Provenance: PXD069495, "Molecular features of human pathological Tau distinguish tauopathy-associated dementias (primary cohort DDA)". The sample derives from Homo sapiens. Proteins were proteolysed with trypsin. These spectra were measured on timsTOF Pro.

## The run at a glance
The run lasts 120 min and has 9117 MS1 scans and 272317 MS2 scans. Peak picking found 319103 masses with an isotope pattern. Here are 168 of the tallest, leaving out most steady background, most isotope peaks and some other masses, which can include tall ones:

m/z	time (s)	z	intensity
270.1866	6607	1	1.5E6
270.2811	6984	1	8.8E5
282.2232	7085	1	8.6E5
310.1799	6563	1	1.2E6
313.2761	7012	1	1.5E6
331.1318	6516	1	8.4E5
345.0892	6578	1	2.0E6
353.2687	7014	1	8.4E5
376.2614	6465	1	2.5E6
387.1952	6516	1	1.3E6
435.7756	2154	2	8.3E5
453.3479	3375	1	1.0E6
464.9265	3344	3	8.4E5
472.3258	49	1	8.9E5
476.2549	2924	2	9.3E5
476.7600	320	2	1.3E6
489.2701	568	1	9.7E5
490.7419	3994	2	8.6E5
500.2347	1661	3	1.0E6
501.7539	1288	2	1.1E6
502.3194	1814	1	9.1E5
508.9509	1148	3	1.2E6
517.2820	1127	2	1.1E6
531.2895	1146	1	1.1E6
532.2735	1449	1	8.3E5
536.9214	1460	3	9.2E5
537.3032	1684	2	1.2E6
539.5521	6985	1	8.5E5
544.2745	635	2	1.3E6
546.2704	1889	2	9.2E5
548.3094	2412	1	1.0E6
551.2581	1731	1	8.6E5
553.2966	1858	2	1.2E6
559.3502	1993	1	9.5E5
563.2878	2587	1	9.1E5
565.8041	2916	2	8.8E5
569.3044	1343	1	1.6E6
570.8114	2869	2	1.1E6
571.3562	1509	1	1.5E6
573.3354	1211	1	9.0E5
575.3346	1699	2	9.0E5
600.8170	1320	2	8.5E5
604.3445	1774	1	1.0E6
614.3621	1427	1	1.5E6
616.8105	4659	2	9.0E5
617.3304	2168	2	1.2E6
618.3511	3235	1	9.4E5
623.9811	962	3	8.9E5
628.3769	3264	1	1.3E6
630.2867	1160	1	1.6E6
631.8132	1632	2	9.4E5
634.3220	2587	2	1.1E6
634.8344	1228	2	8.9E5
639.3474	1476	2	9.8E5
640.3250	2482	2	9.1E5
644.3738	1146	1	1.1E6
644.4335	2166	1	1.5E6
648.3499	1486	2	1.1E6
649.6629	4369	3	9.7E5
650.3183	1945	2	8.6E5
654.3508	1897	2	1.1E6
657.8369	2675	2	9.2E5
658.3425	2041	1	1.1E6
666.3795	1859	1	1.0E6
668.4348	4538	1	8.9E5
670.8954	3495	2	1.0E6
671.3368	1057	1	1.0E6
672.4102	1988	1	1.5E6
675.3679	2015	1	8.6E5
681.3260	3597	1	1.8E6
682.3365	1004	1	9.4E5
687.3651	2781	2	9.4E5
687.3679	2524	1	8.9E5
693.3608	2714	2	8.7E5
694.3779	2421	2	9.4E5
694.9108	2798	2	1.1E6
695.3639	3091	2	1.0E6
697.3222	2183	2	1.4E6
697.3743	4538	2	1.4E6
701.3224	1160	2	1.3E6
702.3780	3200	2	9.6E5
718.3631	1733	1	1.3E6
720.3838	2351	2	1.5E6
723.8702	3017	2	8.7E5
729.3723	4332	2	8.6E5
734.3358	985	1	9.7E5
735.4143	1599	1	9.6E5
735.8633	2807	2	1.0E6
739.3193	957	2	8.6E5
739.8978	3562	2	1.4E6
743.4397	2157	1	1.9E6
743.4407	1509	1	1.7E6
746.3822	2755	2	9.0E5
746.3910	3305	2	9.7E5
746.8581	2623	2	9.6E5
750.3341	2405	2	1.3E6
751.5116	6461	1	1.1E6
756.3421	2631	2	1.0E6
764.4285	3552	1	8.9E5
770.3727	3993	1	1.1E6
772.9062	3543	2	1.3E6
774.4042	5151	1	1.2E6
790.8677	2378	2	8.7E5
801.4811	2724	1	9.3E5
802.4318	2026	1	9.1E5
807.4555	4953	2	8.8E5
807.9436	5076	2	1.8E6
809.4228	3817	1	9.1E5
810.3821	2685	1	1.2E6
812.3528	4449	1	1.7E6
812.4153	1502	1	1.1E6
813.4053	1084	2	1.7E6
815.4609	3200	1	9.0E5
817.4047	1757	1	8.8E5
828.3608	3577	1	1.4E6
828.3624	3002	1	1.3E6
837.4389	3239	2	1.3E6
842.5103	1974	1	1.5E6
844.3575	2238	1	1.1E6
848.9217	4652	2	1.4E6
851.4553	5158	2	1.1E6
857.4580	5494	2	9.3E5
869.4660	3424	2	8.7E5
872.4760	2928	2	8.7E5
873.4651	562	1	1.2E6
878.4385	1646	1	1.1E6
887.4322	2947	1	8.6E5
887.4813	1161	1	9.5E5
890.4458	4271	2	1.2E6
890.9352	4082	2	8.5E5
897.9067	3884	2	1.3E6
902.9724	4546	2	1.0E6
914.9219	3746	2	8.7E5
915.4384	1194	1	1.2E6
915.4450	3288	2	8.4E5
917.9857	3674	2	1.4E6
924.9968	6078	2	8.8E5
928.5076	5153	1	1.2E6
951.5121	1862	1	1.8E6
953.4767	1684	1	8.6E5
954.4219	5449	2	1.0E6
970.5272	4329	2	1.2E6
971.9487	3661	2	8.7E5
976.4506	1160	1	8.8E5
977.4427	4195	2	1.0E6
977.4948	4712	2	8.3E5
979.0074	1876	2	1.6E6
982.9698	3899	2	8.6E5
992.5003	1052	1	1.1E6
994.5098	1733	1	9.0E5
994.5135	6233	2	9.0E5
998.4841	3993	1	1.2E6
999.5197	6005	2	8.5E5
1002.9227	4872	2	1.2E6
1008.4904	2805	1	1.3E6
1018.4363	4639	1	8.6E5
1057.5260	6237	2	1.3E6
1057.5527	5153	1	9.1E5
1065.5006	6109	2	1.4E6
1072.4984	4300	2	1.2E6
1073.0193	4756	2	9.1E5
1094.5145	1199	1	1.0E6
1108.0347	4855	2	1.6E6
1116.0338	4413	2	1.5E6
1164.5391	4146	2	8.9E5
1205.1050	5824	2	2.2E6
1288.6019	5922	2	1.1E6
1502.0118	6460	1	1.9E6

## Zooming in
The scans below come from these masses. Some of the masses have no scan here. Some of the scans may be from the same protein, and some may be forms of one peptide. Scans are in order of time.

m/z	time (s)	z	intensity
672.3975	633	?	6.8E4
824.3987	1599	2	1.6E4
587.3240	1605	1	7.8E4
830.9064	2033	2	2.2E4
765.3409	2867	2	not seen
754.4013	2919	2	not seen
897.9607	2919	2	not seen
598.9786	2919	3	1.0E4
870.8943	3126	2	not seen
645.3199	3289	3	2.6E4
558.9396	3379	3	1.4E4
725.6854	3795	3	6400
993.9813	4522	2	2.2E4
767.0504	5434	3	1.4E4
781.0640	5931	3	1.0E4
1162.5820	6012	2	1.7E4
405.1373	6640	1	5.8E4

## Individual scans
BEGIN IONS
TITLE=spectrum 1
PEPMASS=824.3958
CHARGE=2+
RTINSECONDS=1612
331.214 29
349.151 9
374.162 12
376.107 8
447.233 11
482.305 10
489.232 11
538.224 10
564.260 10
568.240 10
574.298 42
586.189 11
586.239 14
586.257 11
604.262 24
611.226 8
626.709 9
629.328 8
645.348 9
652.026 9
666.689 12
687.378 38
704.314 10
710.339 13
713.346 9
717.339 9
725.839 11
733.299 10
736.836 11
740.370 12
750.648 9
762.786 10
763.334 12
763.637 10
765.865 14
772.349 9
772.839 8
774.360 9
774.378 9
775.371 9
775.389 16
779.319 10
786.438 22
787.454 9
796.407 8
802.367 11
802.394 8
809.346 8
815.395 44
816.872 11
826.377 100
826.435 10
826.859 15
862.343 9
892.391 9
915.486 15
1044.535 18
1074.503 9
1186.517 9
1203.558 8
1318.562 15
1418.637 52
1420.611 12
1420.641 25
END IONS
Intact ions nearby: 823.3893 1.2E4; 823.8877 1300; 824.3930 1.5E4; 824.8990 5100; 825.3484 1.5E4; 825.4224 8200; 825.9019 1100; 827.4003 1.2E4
Proposed peptides: {"TKGDSDEEVIQDGVR": "99%"}
Protein: Iron-sulfur cluster assembly 1 homolog, mitochondrial (ISCA1, Q9BUE6)
Assignments: 331.214: y3+, 574.298: y5+, 687.378: y6+, 786.438: y7+, 915.486: y8+, 1044.535: y9+, 1418.637: y13+, 489.232: b5+, 604.262: b6+, 733.299: b7+, 862.343: b8+, 1074.503: b10+, 586.239: b6-H2O+, 815.395: p-H2O++

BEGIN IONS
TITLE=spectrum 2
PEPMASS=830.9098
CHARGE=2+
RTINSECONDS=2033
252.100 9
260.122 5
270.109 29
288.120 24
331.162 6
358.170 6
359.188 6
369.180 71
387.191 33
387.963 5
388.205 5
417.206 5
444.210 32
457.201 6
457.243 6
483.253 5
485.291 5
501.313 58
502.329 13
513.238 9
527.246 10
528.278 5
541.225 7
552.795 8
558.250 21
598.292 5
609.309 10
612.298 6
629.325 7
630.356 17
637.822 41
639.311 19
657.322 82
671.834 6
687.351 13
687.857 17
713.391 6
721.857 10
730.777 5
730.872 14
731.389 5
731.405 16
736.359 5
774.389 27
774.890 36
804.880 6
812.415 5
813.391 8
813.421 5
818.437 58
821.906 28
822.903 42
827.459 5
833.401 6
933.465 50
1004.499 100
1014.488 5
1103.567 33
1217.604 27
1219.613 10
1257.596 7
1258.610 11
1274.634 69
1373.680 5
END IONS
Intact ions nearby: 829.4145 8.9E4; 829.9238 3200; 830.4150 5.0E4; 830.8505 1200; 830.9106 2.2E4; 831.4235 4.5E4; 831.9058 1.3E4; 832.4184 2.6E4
Proposed peptides: {"[+42.0106]-ASSVGNVADSTEPTKR": "99%"}
Protein: UDP-N-acetylglucosamine--peptide N-acetylglucosaminyltransferase 110 kDa subunit (OGT, O15294)
Assignments: 501.313: y4+, 630.356: y5+, 731.405: y6+, 818.437: y7+, 933.465: y8+, 1004.499: y9+, 1103.567: y10+, 1217.604: y11+, 609.309: y11++, 1274.634: y12+, 637.822: y12++, 687.351: y13++, 730.872: y14++, 774.389: y15++, 288.120: b3+, 387.191: b4+, 444.210: b5+, 558.250: b6+, 657.322: b7+, 713.391: y6-H2O+, 1257.596: y12-NH3+, 721.857: y14-H2O++, 270.109: b3-H2O+, 369.180: b4-H2O+, 541.225: b6-NH3+, 639.311: b7-H2O+, 260.122: a3+, 629.325: a7+, 821.906: p-H2O++, 331.162: int SSVG, 358.170: int SVGN, 687.857: y13++ isotope, 774.890: y15++ isotope, 1258.610: y12-NH3+ isotope

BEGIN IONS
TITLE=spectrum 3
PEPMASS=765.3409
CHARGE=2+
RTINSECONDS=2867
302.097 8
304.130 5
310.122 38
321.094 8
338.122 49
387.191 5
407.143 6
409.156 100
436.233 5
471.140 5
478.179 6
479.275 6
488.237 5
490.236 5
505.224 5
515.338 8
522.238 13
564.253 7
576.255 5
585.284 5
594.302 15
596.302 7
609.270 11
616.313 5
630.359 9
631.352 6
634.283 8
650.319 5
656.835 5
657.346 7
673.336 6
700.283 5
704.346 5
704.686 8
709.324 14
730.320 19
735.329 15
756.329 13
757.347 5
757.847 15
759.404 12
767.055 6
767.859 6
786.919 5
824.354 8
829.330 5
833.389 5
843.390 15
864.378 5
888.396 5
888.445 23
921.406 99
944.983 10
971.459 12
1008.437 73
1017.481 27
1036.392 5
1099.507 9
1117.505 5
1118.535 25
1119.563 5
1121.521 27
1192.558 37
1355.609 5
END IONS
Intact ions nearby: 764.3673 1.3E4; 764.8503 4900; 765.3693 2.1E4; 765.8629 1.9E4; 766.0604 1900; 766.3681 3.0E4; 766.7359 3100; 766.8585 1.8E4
Proposed peptides: {"C[+71.0371]YALSPDDGTNFR": "99%"}
Protein: UDP-N-acetylglucosamine--peptide N-acetylglucosaminyltransferase 110 kDa subunit (OGT, O15294)
Assignments: 436.233: y3+, 594.302: y5+, 709.324: y6+, 824.354: y7+, 921.406: y8+, 1008.437: y9+, 1121.521: y10+, 1192.558: y11+, 409.156: b3+, 522.238: b4+, 609.270: b5+, 310.122: a2+, 756.329: p-H2O++

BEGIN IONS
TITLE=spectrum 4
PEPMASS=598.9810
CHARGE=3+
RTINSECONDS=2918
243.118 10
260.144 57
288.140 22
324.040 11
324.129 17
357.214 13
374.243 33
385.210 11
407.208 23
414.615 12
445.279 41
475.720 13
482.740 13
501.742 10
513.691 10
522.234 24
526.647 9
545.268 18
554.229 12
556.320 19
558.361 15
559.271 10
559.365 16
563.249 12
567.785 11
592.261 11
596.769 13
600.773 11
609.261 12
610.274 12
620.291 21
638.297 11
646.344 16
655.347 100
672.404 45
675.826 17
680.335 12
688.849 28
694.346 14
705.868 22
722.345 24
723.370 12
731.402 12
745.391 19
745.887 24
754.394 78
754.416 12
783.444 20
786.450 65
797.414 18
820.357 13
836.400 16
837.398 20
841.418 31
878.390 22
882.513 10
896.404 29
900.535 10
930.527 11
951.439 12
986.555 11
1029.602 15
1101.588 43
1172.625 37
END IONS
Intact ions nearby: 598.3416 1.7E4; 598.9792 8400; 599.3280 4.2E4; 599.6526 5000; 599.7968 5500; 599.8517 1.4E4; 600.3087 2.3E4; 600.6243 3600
Proposed peptides: {"LC[+71.0371]PTHADSLNNLANIK": "99%"}
Protein: UDP-N-acetylglucosamine--peptide N-acetylglucosaminyltransferase 110 kDa subunit (OGT, O15294)
Assignments: 374.243: y3+, 445.279: y4+, 558.361: y5+, 672.404: y6+, 786.450: y7+, 986.555: y9+, 1101.588: y10+, 1172.625: y11+, 655.347: y12++, 705.868: y13++, 754.394: y14++, 841.418: y15++, 288.140: b2+, 694.346: b6+, 896.404: b8+, 675.826: b12++, 357.214: y3-NH3+, 385.210: y7-NH3++, 882.513: y8-NH3+, 646.344: y12-H2O++, 745.391: y14-H2O++, 745.887: y14-NH3++, 878.390: b8-H2O+, 610.274: b11-H2O++, 260.144: a2+, 324.129: int HAD, 522.234: int PTHAD, 609.261: int PTHADS

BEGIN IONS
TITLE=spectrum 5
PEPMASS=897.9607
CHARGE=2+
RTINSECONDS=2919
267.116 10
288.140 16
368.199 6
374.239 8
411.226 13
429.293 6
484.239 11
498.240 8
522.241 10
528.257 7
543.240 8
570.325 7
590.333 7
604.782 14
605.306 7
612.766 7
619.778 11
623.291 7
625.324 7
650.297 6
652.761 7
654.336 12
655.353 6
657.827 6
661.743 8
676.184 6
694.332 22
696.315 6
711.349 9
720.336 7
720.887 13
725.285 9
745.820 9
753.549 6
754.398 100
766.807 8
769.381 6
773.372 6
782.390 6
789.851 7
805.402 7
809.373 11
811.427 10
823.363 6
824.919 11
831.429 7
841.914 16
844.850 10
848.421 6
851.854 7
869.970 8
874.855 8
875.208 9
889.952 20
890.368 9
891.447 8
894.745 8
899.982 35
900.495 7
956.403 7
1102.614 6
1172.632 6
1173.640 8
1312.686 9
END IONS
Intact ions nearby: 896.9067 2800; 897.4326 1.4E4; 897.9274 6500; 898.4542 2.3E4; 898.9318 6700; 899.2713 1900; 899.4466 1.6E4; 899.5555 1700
Same neutral mass as scan 4, in a different charge state and at about the same time. Shared peaks include that scan's b2+, b6+, y3+, y11+, y12++ and y14++.
Proposed peptides: {"LC[+71.0371]PTHADSLNNLANIK": "90%"}
Protein: UDP-N-acetylglucosamine--peptide N-acetylglucosaminyltransferase 110 kDa subunit (OGT, O15294)
Assignments: 374.239: y3+, 1172.632: y11+, 655.353: y12++, 754.398: y14++, 288.140: b2+, 623.291: b5+, 694.332: b6+, 809.373: b7+, 711.349: b13++, 824.919: b15++, 1173.640: y11+ isotope

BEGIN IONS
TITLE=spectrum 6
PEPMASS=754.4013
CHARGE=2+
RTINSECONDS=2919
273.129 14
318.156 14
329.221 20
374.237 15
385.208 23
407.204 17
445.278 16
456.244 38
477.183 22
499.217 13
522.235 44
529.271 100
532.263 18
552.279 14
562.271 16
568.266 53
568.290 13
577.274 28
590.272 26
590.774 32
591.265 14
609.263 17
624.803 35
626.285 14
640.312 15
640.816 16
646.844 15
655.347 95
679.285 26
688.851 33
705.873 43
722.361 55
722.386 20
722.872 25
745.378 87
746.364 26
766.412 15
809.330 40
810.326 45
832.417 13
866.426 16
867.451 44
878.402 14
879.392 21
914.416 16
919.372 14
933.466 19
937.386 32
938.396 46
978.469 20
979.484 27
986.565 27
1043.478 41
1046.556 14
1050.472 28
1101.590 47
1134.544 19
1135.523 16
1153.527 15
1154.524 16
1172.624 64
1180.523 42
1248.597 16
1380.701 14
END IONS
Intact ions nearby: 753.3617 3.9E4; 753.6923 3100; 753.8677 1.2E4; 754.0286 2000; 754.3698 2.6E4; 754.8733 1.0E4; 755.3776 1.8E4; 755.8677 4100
Compared with scan 5, this peptide measures about 287.12 Da lighter. Recurring here: that scan's y3+, y11+ and y12++. Moved by the same mass: that scan's b6+ to 407.204 (b4+ here).
Proposed peptides: {"PTHADSLNNLANIK": "99%"}
Protein: UDP-N-acetylglucosamine--peptide N-acetylglucosaminyltransferase 110 kDa subunit (OGT, O15294)
Assignments: 374.237: y3+, 445.278: y4+, 986.565: y9+, 1101.590: y10+, 1172.624: y11+, 655.347: y12++, 705.873: y13++, 407.204: b4+, 522.235: b5+, 609.263: b6+, 532.263: b10++, 1134.544: b11+, 1248.597: b12+, 624.803: b12++, 318.156: b3-H2O+

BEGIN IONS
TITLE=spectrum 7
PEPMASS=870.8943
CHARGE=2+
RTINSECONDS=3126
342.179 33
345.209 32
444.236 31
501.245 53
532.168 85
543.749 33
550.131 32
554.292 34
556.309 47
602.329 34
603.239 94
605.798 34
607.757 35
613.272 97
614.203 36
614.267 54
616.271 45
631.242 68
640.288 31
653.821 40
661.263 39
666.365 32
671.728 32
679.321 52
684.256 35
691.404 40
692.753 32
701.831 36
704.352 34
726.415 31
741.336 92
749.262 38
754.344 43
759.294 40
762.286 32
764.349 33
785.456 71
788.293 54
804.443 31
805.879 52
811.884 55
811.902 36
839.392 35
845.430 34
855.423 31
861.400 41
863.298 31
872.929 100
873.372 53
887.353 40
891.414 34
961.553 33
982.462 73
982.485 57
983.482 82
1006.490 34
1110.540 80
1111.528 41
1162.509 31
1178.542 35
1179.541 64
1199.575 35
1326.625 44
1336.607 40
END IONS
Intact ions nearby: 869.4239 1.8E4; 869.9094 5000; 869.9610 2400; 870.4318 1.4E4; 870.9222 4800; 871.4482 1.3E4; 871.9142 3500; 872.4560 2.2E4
Proposed peptides: {"[+27.9949]-EMQDVQGALQC[+71.0371]YTR": "40%", "other": "60%"}
Protein: UDP-N-acetylglucosamine--peptide N-acetylglucosaminyltransferase 110 kDa subunit (OGT, O15294), if the peptide is right
Assignments: 613.272: y4+, 741.336: y5+, 982.485: y8+, 1110.540: y9+, 532.168: b4+, 631.242: b5+, 759.294: b6+, 887.353: b8+, 653.821: y11-H2O++, 614.203: b5-NH3+

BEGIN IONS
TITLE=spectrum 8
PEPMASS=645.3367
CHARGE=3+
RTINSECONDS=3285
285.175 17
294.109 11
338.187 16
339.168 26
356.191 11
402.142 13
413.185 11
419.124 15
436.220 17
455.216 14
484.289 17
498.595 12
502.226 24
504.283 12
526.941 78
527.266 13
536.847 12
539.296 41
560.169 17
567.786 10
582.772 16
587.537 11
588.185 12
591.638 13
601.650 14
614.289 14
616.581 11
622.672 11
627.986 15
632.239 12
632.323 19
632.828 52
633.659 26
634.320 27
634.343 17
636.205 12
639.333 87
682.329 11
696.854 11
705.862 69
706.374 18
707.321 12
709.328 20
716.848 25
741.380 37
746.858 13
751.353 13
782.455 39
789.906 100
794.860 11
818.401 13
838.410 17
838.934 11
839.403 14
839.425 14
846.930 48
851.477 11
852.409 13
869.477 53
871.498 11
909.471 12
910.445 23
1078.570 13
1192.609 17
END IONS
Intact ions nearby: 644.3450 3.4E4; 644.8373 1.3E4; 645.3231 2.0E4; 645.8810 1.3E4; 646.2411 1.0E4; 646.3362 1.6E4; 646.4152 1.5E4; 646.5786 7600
Proposed peptides: {"QINPAFADAHSNLASIHK": "99%"}
Protein: UDP-N-acetylglucosamine--peptide N-acetylglucosaminyltransferase 110 kDa subunit (OGT, O15294)
Assignments: 484.289: y4+, 782.455: y7+, 869.477: y8+, 539.296: y10++, 1192.609: y11+, 632.323: y12++, 705.862: y13++, 741.380: y14++, 789.906: y15++, 526.941: y15+++, 846.930: y16++, 356.191: b3+, 851.477: y8-H2O+, 696.854: y13-H2O++, 838.410: y16-NH3++, 338.187: b3-H2O+, 339.168: b3-NH3+, 436.220: b4-NH3+, 839.403: b8-H2O+, 910.445: b9-H2O+, 716.848: b14-H2O++, 639.333: p-H2O+++

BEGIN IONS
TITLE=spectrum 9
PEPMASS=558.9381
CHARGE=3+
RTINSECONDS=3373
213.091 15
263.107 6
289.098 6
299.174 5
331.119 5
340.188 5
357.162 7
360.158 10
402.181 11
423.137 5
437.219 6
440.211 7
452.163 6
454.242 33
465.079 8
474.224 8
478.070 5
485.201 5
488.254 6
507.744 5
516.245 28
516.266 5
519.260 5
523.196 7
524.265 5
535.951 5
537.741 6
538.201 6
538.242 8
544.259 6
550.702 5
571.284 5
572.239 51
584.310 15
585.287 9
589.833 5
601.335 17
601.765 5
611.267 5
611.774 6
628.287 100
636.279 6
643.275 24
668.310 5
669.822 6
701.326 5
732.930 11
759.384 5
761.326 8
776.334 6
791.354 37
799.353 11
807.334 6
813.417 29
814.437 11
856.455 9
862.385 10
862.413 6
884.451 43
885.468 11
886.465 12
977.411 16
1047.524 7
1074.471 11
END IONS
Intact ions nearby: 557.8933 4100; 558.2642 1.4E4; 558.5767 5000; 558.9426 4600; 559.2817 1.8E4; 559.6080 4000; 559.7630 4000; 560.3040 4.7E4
Proposed peptides: {"LKPDFPDAYC[+71.0371]NLAH": "99%"}
Protein: UDP-N-acetylglucosamine--peptide N-acetylglucosaminyltransferase 110 kDa subunit (OGT, O15294)
Assignments: 454.242: y4+, 628.287: y5+, 791.354: y6+, 862.385: y7+, 977.411: y8+, 1074.471: y9+, 537.741: y9++, 611.267: y10++, 601.335: b5+, 813.417: b7+, 884.451: b8+, 1047.524: b9+, 524.265: b9++, 668.310: b11++, 437.219: y4-NH3+, 584.310: b5-NH3+, 856.455: a8+, 289.098: int C[+71.0371]N, 299.174: int NLA, 360.158: int PDF, 402.181: int C[+71.0371]NL, 452.163: int YC[+71.0371]N, 488.254: int KPDF, 523.196: int AYC[+71.0371]N, 572.239: int PDFPD, 643.275: int PDFPDA, 538.242: y9++ isotope

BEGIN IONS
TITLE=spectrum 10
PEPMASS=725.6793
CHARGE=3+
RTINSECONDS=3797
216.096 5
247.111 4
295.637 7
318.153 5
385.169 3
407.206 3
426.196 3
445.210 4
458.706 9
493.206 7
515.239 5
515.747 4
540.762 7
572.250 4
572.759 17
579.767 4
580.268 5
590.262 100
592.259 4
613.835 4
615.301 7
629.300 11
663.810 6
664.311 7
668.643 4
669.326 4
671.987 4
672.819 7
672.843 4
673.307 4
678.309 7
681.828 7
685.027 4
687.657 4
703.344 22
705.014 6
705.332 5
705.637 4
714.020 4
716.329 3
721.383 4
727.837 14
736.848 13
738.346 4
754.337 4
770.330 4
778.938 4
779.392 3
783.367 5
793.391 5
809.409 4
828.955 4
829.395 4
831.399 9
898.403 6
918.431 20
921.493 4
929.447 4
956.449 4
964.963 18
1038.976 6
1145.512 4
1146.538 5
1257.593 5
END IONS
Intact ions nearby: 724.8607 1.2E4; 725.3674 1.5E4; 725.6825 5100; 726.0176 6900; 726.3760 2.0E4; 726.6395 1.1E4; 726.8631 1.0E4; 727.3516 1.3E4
Proposed peptides: {"VM[+15.9949]AEANHFIDLSQIPC[+71.0371]N[+0.9840]GK": "95%"}
Protein: UDP-N-acetylglucosamine--peptide N-acetylglucosaminyltransferase 110 kDa subunit (OGT, O15294)
Assignments: 493.206: y4+, 590.262: y5+, 295.637: y5++, 703.344: y6+, 831.399: y7+, 918.431: y8+, 1146.538: y10+, 829.395: y14++, 929.447: y16++, 964.963: y17++, 247.111: b2+, 318.153: b3+, 385.169: b7++, 458.706: b8++, 515.239: b9++, 572.759: b10++, 1257.593: b11+, 629.300: b11++, 672.819: b12++, 736.848: b13++, 793.391: b14++, 956.449: y17-NH3++, 705.332: b7-CH4SO+, 898.403: b8-H2O+, 663.810: b12-H2O++, 664.311: b12-NH3++, 727.837: b13-H2O++, 216.096: int SQ

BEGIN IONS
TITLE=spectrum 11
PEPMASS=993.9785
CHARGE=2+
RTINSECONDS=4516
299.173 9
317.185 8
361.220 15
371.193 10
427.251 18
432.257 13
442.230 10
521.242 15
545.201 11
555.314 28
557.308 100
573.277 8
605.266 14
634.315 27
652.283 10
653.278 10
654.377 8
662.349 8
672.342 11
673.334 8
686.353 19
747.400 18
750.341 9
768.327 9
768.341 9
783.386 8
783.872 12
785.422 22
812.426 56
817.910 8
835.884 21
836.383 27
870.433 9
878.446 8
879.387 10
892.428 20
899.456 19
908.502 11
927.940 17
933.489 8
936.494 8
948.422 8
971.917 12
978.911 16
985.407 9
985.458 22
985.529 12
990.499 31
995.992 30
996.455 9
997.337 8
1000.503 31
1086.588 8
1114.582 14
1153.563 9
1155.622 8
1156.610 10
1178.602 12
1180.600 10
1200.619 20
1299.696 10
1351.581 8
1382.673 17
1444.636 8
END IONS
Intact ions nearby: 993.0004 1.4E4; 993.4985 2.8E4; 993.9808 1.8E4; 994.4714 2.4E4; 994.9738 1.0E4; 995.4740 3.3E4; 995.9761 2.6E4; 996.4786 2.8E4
Proposed peptides: {"AIELQPHFPDAYC[+71.0371]NLAN": "99%"}
Protein: UDP-N-acetylglucosamine--peptide N-acetylglucosaminyltransferase 110 kDa subunit (OGT, O15294)
Assignments: 317.185: y3+, 605.266: y5+, 768.341: y6+, 427.251: b4+, 555.314: b5+, 936.494: b8+, 1382.673: b12+, 835.884: b14++, 892.428: b15++, 927.940: b16++, 299.173: y3-H2O+, 908.502: a8+, 985.458: p-NH3++, 836.383: b14++ isotope

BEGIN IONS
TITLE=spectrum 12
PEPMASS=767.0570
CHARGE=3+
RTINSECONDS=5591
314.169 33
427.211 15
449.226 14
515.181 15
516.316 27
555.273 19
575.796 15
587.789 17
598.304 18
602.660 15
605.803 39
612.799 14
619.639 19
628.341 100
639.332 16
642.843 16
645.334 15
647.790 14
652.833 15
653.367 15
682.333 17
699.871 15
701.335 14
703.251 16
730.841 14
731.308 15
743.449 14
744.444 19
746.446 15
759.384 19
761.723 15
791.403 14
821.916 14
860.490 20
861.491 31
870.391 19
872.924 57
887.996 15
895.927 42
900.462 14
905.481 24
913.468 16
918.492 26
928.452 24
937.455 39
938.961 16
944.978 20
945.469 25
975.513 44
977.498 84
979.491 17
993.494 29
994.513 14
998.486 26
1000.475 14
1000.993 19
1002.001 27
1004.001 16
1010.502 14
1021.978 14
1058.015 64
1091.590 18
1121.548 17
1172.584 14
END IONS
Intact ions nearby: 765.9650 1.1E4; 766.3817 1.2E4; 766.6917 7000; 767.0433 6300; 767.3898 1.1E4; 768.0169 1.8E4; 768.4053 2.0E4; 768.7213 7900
Proposed peptides: {"AIELQPHFPDAYC[+71.0371]NLANALK": "90%"}
Protein: UDP-N-acetylglucosamine--peptide N-acetylglucosaminyltransferase 110 kDa subunit (OGT, O15294)
Assignments: 516.316: y5+, 682.333: y12++, 872.924: y15++, 993.494: y17++, 1058.015: y18++, 314.169: b3+, 900.462: y8-NH3+

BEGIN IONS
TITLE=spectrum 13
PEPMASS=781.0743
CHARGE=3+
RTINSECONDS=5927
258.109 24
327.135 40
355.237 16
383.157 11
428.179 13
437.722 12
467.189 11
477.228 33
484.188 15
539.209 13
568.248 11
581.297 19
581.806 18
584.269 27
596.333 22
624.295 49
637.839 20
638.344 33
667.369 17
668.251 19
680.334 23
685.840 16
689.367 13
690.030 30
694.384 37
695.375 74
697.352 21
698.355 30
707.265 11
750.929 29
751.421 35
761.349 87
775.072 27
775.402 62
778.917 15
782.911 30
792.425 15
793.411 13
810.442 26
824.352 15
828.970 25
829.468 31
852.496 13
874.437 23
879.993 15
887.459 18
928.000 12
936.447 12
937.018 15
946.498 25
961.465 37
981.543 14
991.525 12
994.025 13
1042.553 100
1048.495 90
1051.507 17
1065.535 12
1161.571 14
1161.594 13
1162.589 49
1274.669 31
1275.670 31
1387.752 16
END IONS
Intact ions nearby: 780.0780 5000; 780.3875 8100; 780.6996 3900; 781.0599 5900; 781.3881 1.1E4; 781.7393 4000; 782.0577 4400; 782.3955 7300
Proposed peptides: {"QEPDNTGVLLLLSSIHFQC[+71.0371]R": "99%"}
Protein: UDP-N-acetylglucosamine--peptide N-acetylglucosaminyltransferase 110 kDa subunit (OGT, O15294)
Assignments: 477.228: y3+, 624.295: y4+, 761.349: y5+, 874.437: y6+, 437.722: y6++, 961.465: y7+, 1048.495: y8+, 1161.594: y9+, 581.297: y9++, 1274.669: y10+, 637.839: y10++, 1387.752: y11+, 694.384: y11++, 750.929: y12++, 828.970: y14++, 994.025: y17++, 1042.553: y18++, 695.375: y18+++, 258.109: b2+, 928.000: y16-NH3++, 668.251: b6-NH3+, 824.352: b8-NH3+, 936.447: b9-H2O+, 775.072: p-H2O+++, 775.402: p-NH3+++, 428.179: int PDNT, 584.269: int PDNTGV, 829.468: y14++ isotope, 1275.670: y10+ isotope

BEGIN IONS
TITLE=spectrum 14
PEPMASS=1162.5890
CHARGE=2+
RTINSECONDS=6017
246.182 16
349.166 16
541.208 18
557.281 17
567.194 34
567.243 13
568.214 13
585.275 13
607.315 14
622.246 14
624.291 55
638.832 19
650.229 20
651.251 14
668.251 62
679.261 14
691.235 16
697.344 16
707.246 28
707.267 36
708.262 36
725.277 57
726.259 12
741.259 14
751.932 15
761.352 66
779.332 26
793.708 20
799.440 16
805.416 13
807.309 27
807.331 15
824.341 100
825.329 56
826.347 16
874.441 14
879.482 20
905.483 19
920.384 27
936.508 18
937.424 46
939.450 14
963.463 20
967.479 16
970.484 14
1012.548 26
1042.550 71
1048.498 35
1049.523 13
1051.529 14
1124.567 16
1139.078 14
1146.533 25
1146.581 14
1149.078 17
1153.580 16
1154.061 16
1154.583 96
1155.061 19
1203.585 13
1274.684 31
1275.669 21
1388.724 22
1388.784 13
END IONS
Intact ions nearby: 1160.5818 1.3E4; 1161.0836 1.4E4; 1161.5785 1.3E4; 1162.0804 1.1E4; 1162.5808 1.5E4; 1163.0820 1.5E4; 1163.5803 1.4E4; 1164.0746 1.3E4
Against scan 13, this peptide measures about 17.04 Da lighter. The peaks in common include that scan's y4+, y5+, y6+, y8+, y10+ and y18++.
Proposed peptides: {"[-17.0265]-QEPDNTGVLLLLSSIHFQC[+71.0371]R": "99%"}
Protein: UDP-N-acetylglucosamine--peptide N-acetylglucosaminyltransferase 110 kDa subunit (OGT, O15294)
Assignments: 349.166: y2+, 624.291: y4+, 761.352: y5+, 874.441: y6+, 1048.498: y8+, 1274.684: y10+, 879.482: y15++, 936.508: y16++, 1042.550: y18++, 668.251: b6+, 725.277: b7+, 824.341: b8+, 937.424: b9+, 707.267: b7-H2O+, 807.309: b8-NH3+, 1146.581: b11-NH3+, 1153.580: p-H2O++, 1154.061: p-NH3++

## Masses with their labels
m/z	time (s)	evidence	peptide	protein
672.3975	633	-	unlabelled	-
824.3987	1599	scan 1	TKGDSDEEVIQDGVR	ISCA1
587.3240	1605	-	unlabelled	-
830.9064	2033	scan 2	[+42.0106]-ASSVGNVADSTEPTKR	OGT
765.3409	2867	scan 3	C[+71.0371]YALSPDDGTNFR	OGT
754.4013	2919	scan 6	PTHADSLNNLANIK	OGT
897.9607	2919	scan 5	LC[+71.0371]PTHADSLNNLANIK	OGT
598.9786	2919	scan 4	LC[+71.0371]PTHADSLNNLANIK	OGT
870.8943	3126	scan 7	[+27.9949]-EMQDVQGALQC[+71.0371]YTR (only a guess)	OGT, if the peptide is right
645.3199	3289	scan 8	QINPAFADAHSNLASIHK	OGT
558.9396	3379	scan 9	LKPDFPDAYC[+71.0371]NLAH	OGT
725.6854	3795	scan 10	VM[+15.9949]AEANHFIDLSQIPC[+71.0371]N[+0.9840]GK	OGT
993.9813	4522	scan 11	AIELQPHFPDAYC[+71.0371]NLAN	OGT
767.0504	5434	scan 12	AIELQPHFPDAYC[+71.0371]NLANALK	OGT
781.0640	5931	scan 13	QEPDNTGVLLLLSSIHFQC[+71.0371]R	OGT
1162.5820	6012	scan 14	[-17.0265]-QEPDNTGVLLLLSSIHFQC[+71.0371]R	OGT
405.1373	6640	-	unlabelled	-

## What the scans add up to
- Scans 2, 3, 4, 5, 6, 8, 9, 10, 11, 12, 13 and 14: 10 peptides of UDP-N-acetylglucosamine--peptide N-acetylglucosaminyltransferase 110 kDa subunit (OGT, O15294). These scans cover residues 2-17, 50-69, 285-304, 322-337, 423-440, 458-471, 590-602 and 605-623 of its 1046 residues. Scan 7 may belong here too.